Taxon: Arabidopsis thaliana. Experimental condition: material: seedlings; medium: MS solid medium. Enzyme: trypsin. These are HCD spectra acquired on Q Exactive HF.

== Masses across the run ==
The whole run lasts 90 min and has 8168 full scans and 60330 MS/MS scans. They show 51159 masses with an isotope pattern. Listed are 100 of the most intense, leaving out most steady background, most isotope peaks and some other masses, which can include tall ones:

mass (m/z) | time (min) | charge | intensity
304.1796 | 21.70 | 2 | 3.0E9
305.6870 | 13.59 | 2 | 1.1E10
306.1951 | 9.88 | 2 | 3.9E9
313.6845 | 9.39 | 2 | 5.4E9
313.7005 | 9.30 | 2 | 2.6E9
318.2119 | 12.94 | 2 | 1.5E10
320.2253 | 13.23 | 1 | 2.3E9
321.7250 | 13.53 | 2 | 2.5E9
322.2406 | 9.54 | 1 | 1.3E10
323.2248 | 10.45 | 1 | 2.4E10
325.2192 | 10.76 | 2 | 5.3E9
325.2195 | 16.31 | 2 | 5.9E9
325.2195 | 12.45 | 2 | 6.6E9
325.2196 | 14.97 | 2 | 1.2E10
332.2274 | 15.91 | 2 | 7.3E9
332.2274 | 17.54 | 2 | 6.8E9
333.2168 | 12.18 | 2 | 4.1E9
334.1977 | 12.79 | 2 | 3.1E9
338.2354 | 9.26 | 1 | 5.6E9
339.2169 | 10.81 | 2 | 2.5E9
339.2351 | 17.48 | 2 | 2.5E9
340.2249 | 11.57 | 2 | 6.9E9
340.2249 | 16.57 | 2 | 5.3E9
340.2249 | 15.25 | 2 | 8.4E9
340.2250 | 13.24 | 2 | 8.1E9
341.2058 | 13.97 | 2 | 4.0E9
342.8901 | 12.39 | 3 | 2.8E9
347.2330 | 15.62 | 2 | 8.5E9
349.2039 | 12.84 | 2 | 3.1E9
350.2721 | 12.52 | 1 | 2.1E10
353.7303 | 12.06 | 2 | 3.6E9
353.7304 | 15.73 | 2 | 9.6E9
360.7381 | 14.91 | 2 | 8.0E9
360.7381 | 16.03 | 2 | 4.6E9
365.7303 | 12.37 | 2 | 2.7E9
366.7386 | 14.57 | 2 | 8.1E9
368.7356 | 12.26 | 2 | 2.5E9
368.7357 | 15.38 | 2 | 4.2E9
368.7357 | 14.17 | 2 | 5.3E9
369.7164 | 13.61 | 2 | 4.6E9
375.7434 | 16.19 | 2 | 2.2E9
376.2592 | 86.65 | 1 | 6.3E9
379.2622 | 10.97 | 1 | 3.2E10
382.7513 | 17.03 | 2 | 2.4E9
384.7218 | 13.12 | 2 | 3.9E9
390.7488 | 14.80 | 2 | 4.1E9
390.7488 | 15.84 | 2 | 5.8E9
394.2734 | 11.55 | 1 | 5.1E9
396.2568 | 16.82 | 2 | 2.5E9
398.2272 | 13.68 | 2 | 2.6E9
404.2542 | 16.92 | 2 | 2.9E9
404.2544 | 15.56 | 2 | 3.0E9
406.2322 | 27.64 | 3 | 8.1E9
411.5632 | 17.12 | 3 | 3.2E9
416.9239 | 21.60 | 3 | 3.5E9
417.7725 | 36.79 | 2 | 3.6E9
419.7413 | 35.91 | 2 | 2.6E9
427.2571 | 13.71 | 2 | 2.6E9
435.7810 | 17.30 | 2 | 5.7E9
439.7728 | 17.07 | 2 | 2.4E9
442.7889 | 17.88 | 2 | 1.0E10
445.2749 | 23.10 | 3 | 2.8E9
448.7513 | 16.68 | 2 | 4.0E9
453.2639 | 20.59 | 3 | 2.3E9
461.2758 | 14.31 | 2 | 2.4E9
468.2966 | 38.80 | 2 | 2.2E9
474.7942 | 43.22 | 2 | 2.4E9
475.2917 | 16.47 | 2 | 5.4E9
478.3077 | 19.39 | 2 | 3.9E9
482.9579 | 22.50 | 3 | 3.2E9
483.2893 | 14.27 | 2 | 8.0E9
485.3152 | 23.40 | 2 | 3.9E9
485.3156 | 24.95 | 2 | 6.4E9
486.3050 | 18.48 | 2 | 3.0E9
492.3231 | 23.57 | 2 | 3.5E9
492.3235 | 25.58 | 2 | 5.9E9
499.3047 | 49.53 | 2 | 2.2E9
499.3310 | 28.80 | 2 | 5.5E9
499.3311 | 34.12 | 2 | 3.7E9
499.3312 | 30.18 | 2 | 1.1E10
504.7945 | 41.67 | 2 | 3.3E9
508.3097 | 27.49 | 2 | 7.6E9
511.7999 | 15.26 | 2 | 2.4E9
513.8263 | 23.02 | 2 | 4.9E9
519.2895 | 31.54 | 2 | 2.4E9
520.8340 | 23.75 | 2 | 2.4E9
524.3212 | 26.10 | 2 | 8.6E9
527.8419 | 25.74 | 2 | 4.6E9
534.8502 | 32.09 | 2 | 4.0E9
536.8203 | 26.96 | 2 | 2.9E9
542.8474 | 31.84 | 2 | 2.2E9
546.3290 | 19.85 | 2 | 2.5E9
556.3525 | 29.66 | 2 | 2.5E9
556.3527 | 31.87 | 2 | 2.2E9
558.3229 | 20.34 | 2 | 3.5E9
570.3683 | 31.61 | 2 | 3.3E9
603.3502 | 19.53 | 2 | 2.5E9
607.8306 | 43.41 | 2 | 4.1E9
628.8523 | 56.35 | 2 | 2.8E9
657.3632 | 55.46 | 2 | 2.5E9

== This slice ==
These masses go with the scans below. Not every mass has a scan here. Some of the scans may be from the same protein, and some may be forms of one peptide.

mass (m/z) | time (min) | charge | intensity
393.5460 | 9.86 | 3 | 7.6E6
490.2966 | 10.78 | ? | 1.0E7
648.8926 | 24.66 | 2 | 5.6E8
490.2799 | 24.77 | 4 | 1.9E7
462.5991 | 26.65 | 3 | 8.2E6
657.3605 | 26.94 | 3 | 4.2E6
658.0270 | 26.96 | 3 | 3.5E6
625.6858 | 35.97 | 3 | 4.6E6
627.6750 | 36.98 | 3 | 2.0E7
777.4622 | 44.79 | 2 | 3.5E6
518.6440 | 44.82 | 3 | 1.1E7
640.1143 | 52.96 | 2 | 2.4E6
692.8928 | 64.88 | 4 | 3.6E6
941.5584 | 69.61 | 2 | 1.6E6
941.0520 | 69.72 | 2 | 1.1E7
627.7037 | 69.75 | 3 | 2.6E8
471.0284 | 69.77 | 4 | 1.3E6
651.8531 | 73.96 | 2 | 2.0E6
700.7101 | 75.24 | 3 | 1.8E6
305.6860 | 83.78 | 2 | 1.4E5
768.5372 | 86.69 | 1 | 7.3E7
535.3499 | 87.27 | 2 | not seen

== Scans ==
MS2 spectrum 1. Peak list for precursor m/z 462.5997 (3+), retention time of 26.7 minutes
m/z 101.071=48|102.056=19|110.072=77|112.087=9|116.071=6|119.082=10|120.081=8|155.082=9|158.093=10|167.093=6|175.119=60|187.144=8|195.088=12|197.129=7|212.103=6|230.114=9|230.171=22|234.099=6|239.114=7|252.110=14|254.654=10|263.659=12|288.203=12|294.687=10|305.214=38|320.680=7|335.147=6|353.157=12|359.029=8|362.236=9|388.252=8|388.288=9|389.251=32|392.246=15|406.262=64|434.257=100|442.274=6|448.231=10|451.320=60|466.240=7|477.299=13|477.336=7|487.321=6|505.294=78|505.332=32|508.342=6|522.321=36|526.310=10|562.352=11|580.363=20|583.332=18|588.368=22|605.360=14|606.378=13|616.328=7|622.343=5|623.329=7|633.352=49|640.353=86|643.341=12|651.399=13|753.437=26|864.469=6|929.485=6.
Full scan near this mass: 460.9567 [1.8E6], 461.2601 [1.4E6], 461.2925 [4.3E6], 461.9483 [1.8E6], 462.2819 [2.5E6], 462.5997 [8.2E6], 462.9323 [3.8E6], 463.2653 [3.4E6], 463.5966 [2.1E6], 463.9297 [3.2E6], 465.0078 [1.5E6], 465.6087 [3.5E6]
Proposed sequence: [+304.2071]-EAQLGGHTLR, probability 99%
Protein: Putative lipid phosphate phosphatase 3, chloroplastic (LPP3, Q8LFD1)
Fragment matches:
101.07 → Imm-Q
102.06 → Imm-E
110.07 → Imm-H
112.09 → Imm-R-NH3
158.09 → y1-NH3
167.09 → GH-CO internal
175.12 → y1
195.09 → GH internal
239.11 → HT internal
252.11 → GGH internal
254.65 → y4-H2O++
263.66 → y4++
288.20 → y2
305.21 → cleaved tag
320.68 → y6++
353.16 → GGHT internal
389.25 → y3
406.26 → a1
434.26 → b1
477.30 → a2
505.29 → b2
526.31 → y4
583.33 → y5
605.36 → a3
616.33 → b3-NH3
622.34 → y6-H2O
623.33 → y6-NH3
633.35 → b3
640.35 → y6
753.44 → y7
864.47 → y8-NH3

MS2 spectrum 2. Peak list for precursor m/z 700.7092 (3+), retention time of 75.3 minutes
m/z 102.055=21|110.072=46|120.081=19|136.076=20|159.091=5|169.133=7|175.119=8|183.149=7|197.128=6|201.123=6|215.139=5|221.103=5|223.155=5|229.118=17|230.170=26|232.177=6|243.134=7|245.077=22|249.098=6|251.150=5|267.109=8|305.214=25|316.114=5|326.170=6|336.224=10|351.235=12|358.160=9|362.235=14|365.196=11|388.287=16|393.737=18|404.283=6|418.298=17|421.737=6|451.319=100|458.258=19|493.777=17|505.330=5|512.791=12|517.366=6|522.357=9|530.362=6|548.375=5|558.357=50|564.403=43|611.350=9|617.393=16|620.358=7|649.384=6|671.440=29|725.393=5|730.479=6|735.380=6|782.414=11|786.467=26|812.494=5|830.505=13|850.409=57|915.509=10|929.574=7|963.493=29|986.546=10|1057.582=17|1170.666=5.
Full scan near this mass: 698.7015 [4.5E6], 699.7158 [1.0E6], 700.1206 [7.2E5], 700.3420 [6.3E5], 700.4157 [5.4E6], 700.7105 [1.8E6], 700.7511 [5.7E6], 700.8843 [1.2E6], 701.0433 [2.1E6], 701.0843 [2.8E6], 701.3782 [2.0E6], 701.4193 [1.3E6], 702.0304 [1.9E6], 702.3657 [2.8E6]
Proposed sequence: [+304.2071]-LSDDDLLELGNC[+57.0215]K[+304.2071], probability 99%
Protein: Uridine nucleosidase 1 (URH1, Q9SJM7)
Fragment matches:
102.06 → Imm-E
305.21 → cleaved tag
418.30 → b1
451.32 → y1
505.33 → b2
611.35 → y2
620.36 → b3
725.39 → y3
735.38 → b4
782.41 → y4
850.41 → b5
963.49 → b6
Further peaks fit a co-eluting peptide: [+304.2071]-GPVIDEAALVEHLK[+304.2071], 3+, precursor 700.42. Ions: b3 558.36, y2 564.40, b4 671.44, b5 786.47, y4 830.51, b6 915.51, y5 929.57, b7 986.55, b8 1057.58, b9 1170.67

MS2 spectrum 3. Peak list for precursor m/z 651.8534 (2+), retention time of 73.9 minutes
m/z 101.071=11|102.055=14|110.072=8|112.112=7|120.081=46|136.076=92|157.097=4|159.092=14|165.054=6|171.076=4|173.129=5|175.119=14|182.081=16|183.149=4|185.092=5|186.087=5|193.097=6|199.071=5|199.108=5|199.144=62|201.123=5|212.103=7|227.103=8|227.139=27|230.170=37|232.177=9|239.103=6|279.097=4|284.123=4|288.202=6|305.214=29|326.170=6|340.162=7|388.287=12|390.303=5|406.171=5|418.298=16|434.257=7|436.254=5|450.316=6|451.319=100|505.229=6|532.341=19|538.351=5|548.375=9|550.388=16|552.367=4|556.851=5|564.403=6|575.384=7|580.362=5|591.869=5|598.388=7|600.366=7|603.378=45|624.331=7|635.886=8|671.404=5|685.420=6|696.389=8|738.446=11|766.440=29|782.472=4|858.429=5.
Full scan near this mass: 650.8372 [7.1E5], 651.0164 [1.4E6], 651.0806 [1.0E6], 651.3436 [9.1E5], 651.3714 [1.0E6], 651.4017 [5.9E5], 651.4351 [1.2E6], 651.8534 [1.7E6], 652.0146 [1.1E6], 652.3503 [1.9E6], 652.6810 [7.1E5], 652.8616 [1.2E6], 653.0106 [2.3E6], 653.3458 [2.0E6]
Proposed sequence: [+304.2071]-LNAYIQGGY, probability 75%
Protein: CBS domain-containing protein CBSX3, mitochondrial (CBSX3, Q9LEV3), if the peptide is right
Fragment matches:
101.07 → Imm-Q
136.08 → Imm-Y
182.08 → y1
239.10 → y2
305.21 → cleaved tag
390.30 → a1
406.17 → y4-H2O
418.30 → b1
532.34 → b2
575.38 → a3
603.38 → b3
738.45 → a4
766.44 → b4

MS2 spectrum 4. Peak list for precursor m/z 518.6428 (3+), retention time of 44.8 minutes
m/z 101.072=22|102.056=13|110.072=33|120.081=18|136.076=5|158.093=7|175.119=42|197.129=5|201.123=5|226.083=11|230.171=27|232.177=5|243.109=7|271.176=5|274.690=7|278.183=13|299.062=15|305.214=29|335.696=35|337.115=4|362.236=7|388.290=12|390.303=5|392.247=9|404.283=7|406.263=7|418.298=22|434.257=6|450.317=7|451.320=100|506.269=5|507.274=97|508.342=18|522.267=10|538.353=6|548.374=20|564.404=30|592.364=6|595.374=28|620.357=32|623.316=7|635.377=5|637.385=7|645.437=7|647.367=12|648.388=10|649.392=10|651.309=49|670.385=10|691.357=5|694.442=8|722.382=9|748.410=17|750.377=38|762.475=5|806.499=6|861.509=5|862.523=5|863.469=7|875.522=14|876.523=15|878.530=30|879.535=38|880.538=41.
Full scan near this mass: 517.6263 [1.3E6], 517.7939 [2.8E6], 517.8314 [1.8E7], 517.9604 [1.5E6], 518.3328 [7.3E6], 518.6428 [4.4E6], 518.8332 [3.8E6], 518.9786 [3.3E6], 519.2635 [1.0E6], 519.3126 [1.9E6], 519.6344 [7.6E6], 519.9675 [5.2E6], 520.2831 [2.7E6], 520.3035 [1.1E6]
Proposed sequence: [+304.2071]-SDLQNQLK[+304.2071], probability 98%
Protein: Large ribosomal subunit protein uL29z (RPL35A, Q9SF53)
Fragment matches:
101.07 → Imm-Q
305.21 → cleaved tag
392.25 → b1
451.32 → y1
507.27 → b2
564.40 → y2
592.36 → a3
620.36 → b3
748.41 → b4
806.50 → y4
Further peaks fit a co-eluting peptide: [+304.2071]-GC[+57.0215]EVIVSGK[+304.2071], 3+, precursor 519.64. Ions: y2 508.34, b2 522.27, y3 595.37, b3 651.31, y4 694.44, b4 750.38

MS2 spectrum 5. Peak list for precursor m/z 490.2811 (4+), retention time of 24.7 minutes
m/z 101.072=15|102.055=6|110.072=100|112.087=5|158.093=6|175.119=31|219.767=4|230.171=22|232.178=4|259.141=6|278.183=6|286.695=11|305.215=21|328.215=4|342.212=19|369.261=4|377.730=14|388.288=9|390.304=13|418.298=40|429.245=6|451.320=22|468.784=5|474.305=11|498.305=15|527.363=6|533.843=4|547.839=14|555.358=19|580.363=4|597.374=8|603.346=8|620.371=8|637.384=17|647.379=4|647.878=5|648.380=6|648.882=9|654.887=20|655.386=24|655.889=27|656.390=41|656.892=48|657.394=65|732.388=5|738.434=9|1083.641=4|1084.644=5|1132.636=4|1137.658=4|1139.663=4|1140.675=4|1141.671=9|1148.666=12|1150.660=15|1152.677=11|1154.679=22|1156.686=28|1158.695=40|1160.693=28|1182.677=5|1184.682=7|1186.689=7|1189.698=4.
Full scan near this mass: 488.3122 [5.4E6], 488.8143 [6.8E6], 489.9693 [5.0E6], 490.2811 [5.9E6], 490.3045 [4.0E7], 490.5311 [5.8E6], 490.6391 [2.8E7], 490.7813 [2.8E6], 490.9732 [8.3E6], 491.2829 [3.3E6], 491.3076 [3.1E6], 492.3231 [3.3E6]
Proposed sequence: [+304.2071]-LHQAVTEHTGEK[+304.2071], probability 99%
Protein: hypothetical protein (AT9943_LOCUS18608, A0A7G2FD53)
Fragment matches:
101.07 → Imm-Q
102.06 → Imm-E
110.07 → Imm-H
278.18 → b2++
305.22 → cleaved tag
342.21 → b3++
377.73 → b4++
390.30 → a1
418.30 → b1
429.25 → y5-H2O++
451.32 → y1
468.78 → b6-H2O++
527.36 → a2
555.36 → b2
580.36 → y2
637.38 → y3
738.43 → y4

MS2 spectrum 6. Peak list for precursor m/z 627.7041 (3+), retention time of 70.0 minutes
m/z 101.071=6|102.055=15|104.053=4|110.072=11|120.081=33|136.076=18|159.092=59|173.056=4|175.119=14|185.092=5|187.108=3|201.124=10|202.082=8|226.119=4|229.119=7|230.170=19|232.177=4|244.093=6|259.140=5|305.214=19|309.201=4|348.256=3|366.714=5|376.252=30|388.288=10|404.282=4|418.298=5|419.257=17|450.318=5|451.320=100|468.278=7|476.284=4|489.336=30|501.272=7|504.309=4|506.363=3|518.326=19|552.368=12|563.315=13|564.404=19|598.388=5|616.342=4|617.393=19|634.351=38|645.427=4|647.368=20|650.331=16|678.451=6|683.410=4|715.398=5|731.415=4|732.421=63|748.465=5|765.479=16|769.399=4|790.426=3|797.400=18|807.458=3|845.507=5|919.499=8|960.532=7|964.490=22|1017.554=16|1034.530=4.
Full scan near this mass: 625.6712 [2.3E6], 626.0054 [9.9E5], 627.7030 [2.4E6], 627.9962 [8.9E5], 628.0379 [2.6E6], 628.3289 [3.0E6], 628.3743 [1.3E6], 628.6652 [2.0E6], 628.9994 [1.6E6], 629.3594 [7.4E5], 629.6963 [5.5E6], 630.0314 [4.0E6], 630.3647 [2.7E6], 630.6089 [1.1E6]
Proposed sequence: [+304.2071]-ALQDIDGVSNLK[+304.2071], probability 99%
Protein: hypothetical protein (AXX17_At5g14380, A0A384L8F9)
Fragment matches:
101.07 → Imm-Q
305.21 → cleaved tag
348.26 → a1
376.25 → b1
451.32 → y1
489.34 → b2
564.40 → y2
617.39 → b3
678.45 → y3
715.40 → b4-NH3
732.42 → b4
765.48 → y4
845.51 → b5
960.53 → b6
1017.55 → b7

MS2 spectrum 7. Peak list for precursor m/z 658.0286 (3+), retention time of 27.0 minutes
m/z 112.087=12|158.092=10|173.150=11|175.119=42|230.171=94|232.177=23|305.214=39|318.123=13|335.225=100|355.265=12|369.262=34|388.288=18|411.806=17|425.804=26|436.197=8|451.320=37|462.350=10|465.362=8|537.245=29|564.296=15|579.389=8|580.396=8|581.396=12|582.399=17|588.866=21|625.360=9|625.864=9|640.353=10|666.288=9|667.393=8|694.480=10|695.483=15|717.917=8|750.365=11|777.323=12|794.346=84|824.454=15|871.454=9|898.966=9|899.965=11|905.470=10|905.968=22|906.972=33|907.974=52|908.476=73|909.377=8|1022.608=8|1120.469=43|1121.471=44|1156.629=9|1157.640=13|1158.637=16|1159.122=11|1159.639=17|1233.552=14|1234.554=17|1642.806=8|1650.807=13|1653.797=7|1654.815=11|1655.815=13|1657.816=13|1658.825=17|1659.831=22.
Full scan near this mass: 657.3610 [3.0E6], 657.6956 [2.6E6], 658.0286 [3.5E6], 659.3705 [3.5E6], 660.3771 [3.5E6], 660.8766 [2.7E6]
Proposed sequence: [+304.2071]-K[+304.2071]LPNDQETTC[+57.0215]R selected as M+2, probability 99%
Protein: hypothetical protein (AT9943_LOCUS18608, A0A7G2FD53)
Fragment matches:
112.09 → Imm-R-NH3
158.09 → y1-NH3
175.12 → y1
305.21 → cleaved tag
318.12 → y2-NH3
369.26 → b1++
425.80 → b2++
436.20 → y3
537.25 → y4
588.87 → b5++
666.29 → y5
777.32 → y6-NH3
794.35 → y6
909.38 → y7
1120.47 → y9
1121.47 → y9 M+1
1233.55 → y10
1234.55 → y10 M+1

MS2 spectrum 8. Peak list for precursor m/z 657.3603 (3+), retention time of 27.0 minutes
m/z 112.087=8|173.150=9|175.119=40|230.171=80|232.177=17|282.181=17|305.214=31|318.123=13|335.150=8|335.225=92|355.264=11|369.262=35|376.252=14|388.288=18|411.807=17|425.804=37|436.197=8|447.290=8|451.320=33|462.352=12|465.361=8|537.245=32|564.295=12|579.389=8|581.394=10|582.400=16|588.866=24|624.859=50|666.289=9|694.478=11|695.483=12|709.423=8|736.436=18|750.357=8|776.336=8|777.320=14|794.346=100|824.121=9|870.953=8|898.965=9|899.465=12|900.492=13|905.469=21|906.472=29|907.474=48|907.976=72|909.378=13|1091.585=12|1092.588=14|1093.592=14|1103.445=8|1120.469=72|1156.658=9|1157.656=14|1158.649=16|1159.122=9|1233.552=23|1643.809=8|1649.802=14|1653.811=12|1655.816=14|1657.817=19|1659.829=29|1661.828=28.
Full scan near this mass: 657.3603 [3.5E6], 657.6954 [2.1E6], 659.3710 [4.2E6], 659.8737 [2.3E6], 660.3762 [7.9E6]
Proposed sequence: [+304.2071]-K[+304.2071]LPNDQETTC[+57.0215]R, probability 99%
Protein: hypothetical protein (AT9943_LOCUS18608, A0A7G2FD53)
Fragment matches:
112.09 → Imm-R-NH3
175.12 → y1
305.21 → cleaved tag
318.12 → y2-NH3
335.15 → y2
369.26 → b1++
425.80 → b2++
436.20 → y3
537.25 → y4
588.87 → b5++
666.29 → y5
776.34 → y6-H2O
777.32 → y6-NH3
794.35 → y6
909.38 → y7
1103.45 → y9-NH3
1120.47 → y9
1233.55 → y10

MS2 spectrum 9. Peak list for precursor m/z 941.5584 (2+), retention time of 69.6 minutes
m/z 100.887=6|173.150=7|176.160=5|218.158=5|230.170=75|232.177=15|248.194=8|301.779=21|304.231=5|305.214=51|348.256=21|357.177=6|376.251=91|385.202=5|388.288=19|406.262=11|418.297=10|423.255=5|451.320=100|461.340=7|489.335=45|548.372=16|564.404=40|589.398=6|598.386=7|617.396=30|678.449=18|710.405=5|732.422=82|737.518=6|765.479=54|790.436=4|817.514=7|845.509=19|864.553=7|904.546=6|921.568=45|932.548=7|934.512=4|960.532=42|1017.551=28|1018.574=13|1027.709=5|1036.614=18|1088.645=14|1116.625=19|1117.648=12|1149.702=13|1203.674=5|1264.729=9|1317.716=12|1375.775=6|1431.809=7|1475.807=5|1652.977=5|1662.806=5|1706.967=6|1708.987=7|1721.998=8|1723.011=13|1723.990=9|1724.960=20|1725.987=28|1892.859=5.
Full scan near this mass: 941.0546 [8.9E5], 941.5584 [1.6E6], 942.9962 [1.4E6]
Proposed sequence: [+304.2071]-ALQDIDGVSNLK[+304.2071] selected as M+1, probability 99%
Protein: hypothetical protein (AXX17_At5g14380, A0A384L8F9)
Fragment matches:
305.21 → cleaved tag
348.26 → a1
357.18 → LQD internal
376.25 → b1
451.32 → y1
461.34 → a2
489.34 → b2
564.40 → y2
589.40 → a3
617.40 → b3
678.45 → y3
732.42 → b4
765.48 → y4
817.51 → a5
845.51 → b5
864.55 → y5
904.55 → y6-NH3
921.57 → y6
932.55 → prec-NH3++
960.53 → b6
1017.55 → b7
1018.57 → y7-H2O
1036.61 → y7
1116.63 → b8
1149.70 → y8
1203.67 → b9
1264.73 → y9
1317.72 → b10

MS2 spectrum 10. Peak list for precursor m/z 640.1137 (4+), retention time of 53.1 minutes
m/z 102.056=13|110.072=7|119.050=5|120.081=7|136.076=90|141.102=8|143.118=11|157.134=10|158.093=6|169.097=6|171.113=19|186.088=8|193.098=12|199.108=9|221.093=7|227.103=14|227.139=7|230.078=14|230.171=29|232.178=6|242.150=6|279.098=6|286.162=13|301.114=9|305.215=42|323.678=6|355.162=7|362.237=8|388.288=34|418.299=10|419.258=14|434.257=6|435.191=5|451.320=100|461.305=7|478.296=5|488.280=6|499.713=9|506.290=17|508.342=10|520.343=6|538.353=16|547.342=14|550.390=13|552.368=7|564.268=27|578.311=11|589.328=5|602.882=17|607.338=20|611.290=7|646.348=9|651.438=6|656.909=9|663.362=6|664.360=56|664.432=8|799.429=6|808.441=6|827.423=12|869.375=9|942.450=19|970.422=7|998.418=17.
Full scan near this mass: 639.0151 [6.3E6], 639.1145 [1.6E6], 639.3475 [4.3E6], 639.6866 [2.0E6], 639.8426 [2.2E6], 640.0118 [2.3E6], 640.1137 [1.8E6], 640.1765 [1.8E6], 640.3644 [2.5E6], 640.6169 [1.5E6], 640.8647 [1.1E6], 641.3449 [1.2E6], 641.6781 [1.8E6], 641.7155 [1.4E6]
Proposed sequence: [+304.2071]-IEPQK[+304.2071]PEPEFDSTK[+304.2071], probability 70%
Protein: hypothetical protein (AXX17_At1g03020, A0A178W6X7), if the peptide is right
Fragment matches:
102.06 → Imm-E
120.08 → Imm-F
305.22 → cleaved tag
418.30 → b1
451.32 → y1
547.34 → b2
552.37 → y2
602.88 → b5++

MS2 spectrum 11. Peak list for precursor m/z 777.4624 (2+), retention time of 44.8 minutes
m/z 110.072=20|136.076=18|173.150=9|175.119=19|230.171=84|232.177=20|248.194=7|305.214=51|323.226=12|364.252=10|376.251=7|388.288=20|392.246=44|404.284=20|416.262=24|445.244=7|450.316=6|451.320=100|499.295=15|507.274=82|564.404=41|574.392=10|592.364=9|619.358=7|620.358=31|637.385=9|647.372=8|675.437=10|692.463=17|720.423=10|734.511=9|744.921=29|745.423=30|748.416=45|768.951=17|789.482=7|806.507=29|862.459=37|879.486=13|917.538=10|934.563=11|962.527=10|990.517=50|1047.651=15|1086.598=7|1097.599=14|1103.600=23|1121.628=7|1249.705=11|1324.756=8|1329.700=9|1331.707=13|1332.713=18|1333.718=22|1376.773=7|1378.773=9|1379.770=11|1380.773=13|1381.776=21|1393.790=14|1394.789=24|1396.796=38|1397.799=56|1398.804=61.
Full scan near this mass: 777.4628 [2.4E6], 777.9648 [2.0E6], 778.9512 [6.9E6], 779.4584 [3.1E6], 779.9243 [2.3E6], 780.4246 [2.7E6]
Same neutral mass as scan 4, in a different charge state and at about the same time. The peaks in common include scan 4's b1, b2, b3, b4, y1, y2 and y4.
Proposed sequence: [+304.2071]-SDLQNQLK[+304.2071], probability 99%
Protein: Large ribosomal subunit protein uL29z (RPL35A, Q9SF53)
Fragment matches:
305.21 → cleaved tag
364.25 → a1
392.25 → b1
451.32 → y1
507.27 → b2
564.40 → y2
592.36 → a3
620.36 → b3
675.44 → y3-NH3
692.46 → y3
720.42 → a4
748.42 → b4
768.95 → prec-NH3++
789.48 → y4-NH3
806.51 → y4
862.46 → b5
917.54 → y5-NH3
934.56 → y5
962.53 → a6
990.52 → b6
1047.65 → y6
1103.60 → b7

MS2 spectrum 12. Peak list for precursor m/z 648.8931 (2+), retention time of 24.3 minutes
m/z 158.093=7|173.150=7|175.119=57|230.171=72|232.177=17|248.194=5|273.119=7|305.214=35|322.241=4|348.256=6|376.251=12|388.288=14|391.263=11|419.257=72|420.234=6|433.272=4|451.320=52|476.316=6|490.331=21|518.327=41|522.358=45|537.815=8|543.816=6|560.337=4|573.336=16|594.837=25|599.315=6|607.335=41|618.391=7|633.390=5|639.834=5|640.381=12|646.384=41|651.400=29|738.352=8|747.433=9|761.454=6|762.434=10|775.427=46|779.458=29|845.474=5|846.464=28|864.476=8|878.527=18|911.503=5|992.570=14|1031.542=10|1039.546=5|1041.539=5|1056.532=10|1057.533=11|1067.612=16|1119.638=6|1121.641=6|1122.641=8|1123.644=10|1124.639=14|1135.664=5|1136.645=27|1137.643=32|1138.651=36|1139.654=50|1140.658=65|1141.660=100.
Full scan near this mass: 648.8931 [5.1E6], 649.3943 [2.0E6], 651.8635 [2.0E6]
Proposed sequence: [+304.2071]-AAAQEAK[+304.2071], probability 70%
Protein: BRISC and BRCA1-A complex member 1 (At4g32960, A0A654FV28), if the peptide is right
Fragment matches:
305.21 → cleaved tag
348.26 → a1
376.25 → b1
451.32 → y1
490.33 → a3
518.33 → b3
522.36 → y2
618.39 → a4
633.39 → y3-H2O
640.38 → prec-NH3++
646.38 → b4
651.40 → y3
747.43 → a5
761.45 → y4-H2O
762.43 → y4-NH3
775.43 → b5
779.46 → y4
846.46 → b6

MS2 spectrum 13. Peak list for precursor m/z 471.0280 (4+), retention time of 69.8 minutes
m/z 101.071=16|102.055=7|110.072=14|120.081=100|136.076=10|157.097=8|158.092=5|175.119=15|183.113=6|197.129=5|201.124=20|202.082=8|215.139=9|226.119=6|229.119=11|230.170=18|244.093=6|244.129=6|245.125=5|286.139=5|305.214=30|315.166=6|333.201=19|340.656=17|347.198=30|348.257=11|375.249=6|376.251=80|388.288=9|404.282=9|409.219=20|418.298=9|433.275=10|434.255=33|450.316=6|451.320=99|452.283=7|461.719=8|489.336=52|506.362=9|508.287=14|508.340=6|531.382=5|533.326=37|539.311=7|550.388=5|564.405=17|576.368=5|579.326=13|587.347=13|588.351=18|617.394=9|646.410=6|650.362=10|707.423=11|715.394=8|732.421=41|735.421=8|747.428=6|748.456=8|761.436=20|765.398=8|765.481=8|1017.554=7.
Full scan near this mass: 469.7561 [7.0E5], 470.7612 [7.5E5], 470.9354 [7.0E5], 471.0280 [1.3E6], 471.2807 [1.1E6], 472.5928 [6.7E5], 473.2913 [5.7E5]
Same neutral mass as scan 6, at another charge and at about the same time. The peaks in common include that scan's b1, b2, b3, b4, b7, y1, y2 and y4.
Proposed sequence: [+304.2071]-ALQDIDGVSNLK[+304.2071], probability 99%
Protein: hypothetical protein (AXX17_At5g14380, A0A384L8F9)
Fragment matches:
101.07 → Imm-Q
226.12 → GVS-H2O internal
244.13 → GVS internal
286.14 → IDG internal
305.21 → cleaved tag
315.17 → SNL internal
348.26 → a1
376.25 → b1
451.32 → y1
452.28 → y6-H2O++
489.34 → b2
564.41 → y2
617.39 → b3
715.39 → b4-NH3
732.42 → b4
748.46 → y4-NH3
765.48 → y4
1017.55 → b7

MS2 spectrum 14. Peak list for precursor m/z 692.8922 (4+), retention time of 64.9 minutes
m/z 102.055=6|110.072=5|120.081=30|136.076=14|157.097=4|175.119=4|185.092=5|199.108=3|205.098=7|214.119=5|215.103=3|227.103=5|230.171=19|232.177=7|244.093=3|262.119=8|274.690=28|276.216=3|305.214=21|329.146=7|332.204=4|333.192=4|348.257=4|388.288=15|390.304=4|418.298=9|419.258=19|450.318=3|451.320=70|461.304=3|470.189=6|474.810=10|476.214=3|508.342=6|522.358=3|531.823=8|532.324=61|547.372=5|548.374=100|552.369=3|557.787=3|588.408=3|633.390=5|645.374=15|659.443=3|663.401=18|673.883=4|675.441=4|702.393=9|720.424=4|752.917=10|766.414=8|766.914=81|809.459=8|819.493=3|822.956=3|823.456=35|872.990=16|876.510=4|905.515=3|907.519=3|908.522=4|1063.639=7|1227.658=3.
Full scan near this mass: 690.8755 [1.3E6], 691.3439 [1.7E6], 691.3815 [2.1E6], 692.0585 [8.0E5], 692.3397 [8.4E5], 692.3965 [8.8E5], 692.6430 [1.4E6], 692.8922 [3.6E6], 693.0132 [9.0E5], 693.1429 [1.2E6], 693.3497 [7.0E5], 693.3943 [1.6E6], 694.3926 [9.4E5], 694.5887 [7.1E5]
Proposed sequence: [+304.2071]-NPK[+304.2071]DPEGGEIVFGGVDPK[+304.2071] selected as M+1, probability 99%
Protein: Aspartic proteinase A3 (APA3, Q9XEC4)
Fragment matches:
102.06 → Imm-E
120.08 → Imm-F
157.10 → GV internal
199.11 → PE-CO internal
205.10 → FG internal
214.12 → GGV internal
215.10 → VD internal
227.10 → PE internal
244.09 → EGG internal
262.12 → FGG internal
274.69 → y2++
305.21 → cleaved tag
329.15 → GGVD internal
332.20 → y3++
419.26 → b1
451.32 → y1
470.19 → PEGGE internal
474.81 → b3++
532.32 → b4++
548.37 → y2
645.37 → b6++
663.40 → y3
673.88 → b7++
702.39 → b8++
766.91 → b9++
819.49 → y5
823.46 → b10++
872.99 → b11++
876.51 → y6
1063.64 → b4

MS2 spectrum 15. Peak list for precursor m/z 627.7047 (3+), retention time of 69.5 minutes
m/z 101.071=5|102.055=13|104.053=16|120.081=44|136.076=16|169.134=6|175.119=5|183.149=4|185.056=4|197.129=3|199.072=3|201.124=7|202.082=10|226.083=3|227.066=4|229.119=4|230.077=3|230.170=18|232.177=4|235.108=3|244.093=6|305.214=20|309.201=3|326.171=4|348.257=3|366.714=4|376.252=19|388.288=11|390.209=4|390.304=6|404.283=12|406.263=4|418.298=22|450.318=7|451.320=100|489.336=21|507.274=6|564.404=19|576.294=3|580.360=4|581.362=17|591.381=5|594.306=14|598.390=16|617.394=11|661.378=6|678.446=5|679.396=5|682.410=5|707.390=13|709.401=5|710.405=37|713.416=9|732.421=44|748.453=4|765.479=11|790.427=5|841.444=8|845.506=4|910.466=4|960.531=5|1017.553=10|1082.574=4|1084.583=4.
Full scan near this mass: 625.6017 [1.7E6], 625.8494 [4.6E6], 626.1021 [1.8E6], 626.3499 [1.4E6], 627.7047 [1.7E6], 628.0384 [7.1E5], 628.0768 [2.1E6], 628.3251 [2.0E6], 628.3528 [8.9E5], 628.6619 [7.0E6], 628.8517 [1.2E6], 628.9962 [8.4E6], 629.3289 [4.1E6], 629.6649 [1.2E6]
The same precursor as scan 6. Shared peaks include that scan's b4, b5, b6, b7, y1, y2, y3 and y4.
Proposed sequence: [+304.2071]-ALQDIDGVSNLK[+304.2071], probability 99%
Protein: hypothetical protein (AXX17_At5g14380, A0A384L8F9)
Fragment matches:
101.07 → Imm-Q
305.21 → cleaved tag
348.26 → a1
376.25 → b1
451.32 → y1
489.34 → b2
564.40 → y2
617.39 → b3
678.45 → y3
732.42 → b4
748.45 → y4-NH3
765.48 → y4
845.51 → b5
960.53 → b6
1017.55 → b7

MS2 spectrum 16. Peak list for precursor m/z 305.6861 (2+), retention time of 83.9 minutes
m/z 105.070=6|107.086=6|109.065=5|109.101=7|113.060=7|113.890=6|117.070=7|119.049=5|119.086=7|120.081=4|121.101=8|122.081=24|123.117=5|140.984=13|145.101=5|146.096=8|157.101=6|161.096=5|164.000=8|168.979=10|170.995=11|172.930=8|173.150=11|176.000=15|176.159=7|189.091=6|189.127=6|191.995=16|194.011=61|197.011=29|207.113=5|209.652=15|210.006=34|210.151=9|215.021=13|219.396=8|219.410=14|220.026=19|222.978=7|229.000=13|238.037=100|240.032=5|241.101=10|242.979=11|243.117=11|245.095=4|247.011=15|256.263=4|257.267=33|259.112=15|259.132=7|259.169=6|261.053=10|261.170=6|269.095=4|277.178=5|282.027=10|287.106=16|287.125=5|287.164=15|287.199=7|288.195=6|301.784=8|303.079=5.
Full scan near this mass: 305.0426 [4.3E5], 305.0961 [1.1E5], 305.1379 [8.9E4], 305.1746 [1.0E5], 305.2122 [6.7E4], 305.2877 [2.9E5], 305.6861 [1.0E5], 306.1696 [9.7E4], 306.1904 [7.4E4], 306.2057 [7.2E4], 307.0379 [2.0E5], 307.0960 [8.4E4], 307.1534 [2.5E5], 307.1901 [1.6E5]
Proposed sequence: unknown

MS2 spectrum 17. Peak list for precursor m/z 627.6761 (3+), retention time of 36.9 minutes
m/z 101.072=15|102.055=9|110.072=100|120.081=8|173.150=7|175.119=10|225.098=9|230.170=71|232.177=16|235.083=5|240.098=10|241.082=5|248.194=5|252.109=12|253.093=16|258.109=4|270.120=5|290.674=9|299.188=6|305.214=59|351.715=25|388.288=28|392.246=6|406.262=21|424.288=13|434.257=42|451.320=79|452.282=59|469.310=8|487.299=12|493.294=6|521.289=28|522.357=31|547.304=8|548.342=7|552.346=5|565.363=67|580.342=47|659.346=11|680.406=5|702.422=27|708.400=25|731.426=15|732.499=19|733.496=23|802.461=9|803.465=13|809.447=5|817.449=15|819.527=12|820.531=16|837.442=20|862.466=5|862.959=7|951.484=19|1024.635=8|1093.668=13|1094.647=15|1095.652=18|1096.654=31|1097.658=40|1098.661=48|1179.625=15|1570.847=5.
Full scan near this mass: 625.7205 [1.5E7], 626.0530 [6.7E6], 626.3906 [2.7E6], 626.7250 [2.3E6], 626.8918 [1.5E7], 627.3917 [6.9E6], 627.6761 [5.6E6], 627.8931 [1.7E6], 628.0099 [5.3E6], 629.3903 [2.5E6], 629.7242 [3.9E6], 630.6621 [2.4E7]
Proposed sequence: [+304.2071]-FQQENLDHNK[+304.2071], probability 99%
Protein: Probable aldo-keto reductase 3 (At1g60690, O22707) (or a close relative)
Fragment matches:
101.07 → Imm-Q
102.06 → Imm-E
110.07 → Imm-H
120.08 → Imm-F
305.21 → cleaved tag
351.72 → y3++
424.29 → a1
451.32 → y1
452.28 → b1
548.34 → y2-NH3
552.35 → a2
565.36 → y2
580.34 → b2
680.41 → a3
702.42 → y3
708.40 → b3
809.45 → a4
817.45 → y4
837.44 → b4
951.48 → b5

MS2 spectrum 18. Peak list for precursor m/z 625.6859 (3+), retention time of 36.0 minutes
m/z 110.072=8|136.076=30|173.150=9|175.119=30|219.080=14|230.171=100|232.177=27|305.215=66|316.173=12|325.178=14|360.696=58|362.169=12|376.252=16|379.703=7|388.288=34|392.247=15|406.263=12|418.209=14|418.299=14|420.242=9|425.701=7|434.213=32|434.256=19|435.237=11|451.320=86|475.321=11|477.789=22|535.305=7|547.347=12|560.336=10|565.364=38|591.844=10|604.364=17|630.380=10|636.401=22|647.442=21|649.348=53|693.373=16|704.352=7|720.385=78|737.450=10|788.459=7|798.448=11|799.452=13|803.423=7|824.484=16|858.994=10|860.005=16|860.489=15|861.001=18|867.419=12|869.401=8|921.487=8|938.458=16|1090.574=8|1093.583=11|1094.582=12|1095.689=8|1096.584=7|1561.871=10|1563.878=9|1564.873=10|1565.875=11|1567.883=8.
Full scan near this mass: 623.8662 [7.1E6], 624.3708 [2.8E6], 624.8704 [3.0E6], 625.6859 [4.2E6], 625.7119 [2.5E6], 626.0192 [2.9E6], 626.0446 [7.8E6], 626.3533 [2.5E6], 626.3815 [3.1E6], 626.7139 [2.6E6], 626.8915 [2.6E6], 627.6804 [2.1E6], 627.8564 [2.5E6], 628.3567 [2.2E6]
Proposed sequence: [+304.2071]-TATDIDSK[+304.2071]PYR, probability 99%
Protein: Sialidase domain-containing protein (Q9FHH3)
Fragment matches:
136.08 → Imm-Y
175.12 → y1
305.22 → cleaved tag
406.26 → b1
418.21 → y3-NH3
435.24 → y3
477.79 → y5++
535.31 → y6++
560.34 → b3-H2O
591.84 → y7++
693.37 → b4
921.49 → b6

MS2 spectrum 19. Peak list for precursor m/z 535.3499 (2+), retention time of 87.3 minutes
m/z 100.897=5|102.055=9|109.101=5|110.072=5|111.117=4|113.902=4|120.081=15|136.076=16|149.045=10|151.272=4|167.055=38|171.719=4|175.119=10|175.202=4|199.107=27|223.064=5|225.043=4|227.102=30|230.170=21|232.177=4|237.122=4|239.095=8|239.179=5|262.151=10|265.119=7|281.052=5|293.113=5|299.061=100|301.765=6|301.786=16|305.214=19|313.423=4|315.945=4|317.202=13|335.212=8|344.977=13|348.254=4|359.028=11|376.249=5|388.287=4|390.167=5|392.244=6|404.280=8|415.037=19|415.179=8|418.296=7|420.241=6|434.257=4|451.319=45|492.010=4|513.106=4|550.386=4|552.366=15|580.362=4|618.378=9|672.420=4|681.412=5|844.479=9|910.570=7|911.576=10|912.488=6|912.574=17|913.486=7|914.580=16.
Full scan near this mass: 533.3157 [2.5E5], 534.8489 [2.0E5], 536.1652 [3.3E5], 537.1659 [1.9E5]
Proposed sequence: unassigned

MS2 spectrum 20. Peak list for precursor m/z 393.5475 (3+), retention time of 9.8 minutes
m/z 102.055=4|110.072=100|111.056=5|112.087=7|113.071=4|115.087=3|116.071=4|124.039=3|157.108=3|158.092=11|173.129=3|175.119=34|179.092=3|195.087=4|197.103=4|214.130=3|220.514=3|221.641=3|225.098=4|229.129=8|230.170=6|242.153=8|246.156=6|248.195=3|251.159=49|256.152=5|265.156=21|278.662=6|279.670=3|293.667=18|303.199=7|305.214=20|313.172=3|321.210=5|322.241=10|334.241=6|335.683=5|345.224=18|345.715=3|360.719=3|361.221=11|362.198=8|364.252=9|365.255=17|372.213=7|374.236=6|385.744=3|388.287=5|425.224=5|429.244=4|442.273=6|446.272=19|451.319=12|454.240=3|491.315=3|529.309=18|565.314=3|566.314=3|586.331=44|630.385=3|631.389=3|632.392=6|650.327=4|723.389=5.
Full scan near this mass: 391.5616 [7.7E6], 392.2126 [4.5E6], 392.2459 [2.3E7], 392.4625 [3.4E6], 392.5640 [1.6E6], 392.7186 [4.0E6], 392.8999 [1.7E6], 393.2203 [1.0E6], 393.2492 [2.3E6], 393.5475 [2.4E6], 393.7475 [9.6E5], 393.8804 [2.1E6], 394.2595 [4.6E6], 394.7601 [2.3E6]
Proposed sequence: [+304.2071]-SHGM[+15.9949]TVAR, probability 99%
Protein: Putative lipid phosphate phosphatase 3, chloroplastic (LPP3, Q8LFD1)
Fragment matches:
110.07 → Imm-H
112.09 → Imm-R-NH3
157.11 → y1-H2O
158.09 → y1-NH3
175.12 → y1
195.09 → HG internal
229.13 → y2-NH3
246.16 → y2
256.15 → b2-H2O++
265.16 → b2++
293.67 → b3++
305.21 → cleaved tag
345.22 → y3
364.25 → a1
372.21 → prec-CH4SO+++
429.24 → y4-NH3
446.27 → y4
529.31 → b2
586.33 → b3
650.33 → y6
723.39 → y7-CH4SO

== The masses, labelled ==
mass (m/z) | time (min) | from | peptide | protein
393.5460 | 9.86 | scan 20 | [+304.2071]-SHGM[+15.9949]TVAR | LPP3
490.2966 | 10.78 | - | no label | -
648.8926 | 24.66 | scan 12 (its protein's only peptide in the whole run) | [+304.2071]-AAAQEAK[+304.2071] (uncertain) | BRISC and BRCA1-A complex member 1 (A0A654FV28), if the peptide is right (rests on one peptide)
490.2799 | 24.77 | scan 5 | [+304.2071]-LHQAVTEHTGEK[+304.2071] | hypothetical protein (A0A7G2FD53)
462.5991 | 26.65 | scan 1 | [+304.2071]-EAQLGGHTLR | LPP3
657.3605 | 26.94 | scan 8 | [+304.2071]-K[+304.2071]LPNDQETTC[+57.0215]R | hypothetical protein (A0A7G2FD53)
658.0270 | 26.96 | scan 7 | [+304.2071]-K[+304.2071]LPNDQETTC[+57.0215]R selected as M+2 | hypothetical protein (A0A7G2FD53)
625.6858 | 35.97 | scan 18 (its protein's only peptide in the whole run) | [+304.2071]-TATDIDSK[+304.2071]PYR | Sialidase domain-containing protein (Q9FHH3) (rests on one peptide)
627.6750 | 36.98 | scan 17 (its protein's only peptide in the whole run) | [+304.2071]-FQQENLDHNK[+304.2071] | At1g60690 (or a close relative) (rests on one peptide)
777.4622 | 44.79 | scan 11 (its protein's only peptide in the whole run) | [+304.2071]-SDLQNQLK[+304.2071] | RPL35A (rests on one peptide)
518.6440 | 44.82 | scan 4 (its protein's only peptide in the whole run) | [+304.2071]-SDLQNQLK[+304.2071] | RPL35A (rests on one peptide)
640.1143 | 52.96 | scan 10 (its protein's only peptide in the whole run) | [+304.2071]-IEPQK[+304.2071]PEPEFDSTK[+304.2071] (uncertain) | hypothetical protein (A0A178W6X7), if the peptide is right (rests on one peptide)
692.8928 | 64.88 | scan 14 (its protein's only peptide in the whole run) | [+304.2071]-NPK[+304.2071]DPEGGEIVFGGVDPK[+304.2071] selected as M+1 | APA3 (rests on one peptide)
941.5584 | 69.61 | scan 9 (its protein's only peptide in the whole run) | [+304.2071]-ALQDIDGVSNLK[+304.2071] selected as M+1 | hypothetical protein (A0A384L8F9) (rests on one peptide)
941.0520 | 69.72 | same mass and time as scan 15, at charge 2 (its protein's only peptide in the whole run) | [+304.2071]-ALQDIDGVSNLK[+304.2071] | hypothetical protein (A0A384L8F9) (rests on one peptide)
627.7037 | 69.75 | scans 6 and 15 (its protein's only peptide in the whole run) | [+304.2071]-ALQDIDGVSNLK[+304.2071] | hypothetical protein (A0A384L8F9) (rests on one peptide)
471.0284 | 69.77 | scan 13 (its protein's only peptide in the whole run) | [+304.2071]-ALQDIDGVSNLK[+304.2071] | hypothetical protein (A0A384L8F9) (rests on one peptide)
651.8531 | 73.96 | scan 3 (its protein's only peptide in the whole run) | [+304.2071]-LNAYIQGGY (uncertain) | CBSX3, if the peptide is right (rests on one peptide)
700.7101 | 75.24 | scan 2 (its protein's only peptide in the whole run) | [+304.2071]-LSDDDLLELGNC[+57.0215]K[+304.2071] | URH1 (rests on one peptide)
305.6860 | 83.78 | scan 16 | no label | -
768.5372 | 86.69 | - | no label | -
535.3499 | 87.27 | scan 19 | no label | -

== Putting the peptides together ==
- Scans 1 and 20: 2 peptides of Putative lipid phosphate phosphatase 3, chloroplastic (LPP3, Q8LFD1). These scans cover residues 53-70 of its 364 residues.
- Scans 5, 7 and 8: 2 peptides of hypothetical protein (AT9943_LOCUS18608, A0A7G2FD53). These scans cover residues 736-746 and 792-803 of its 1271 residues.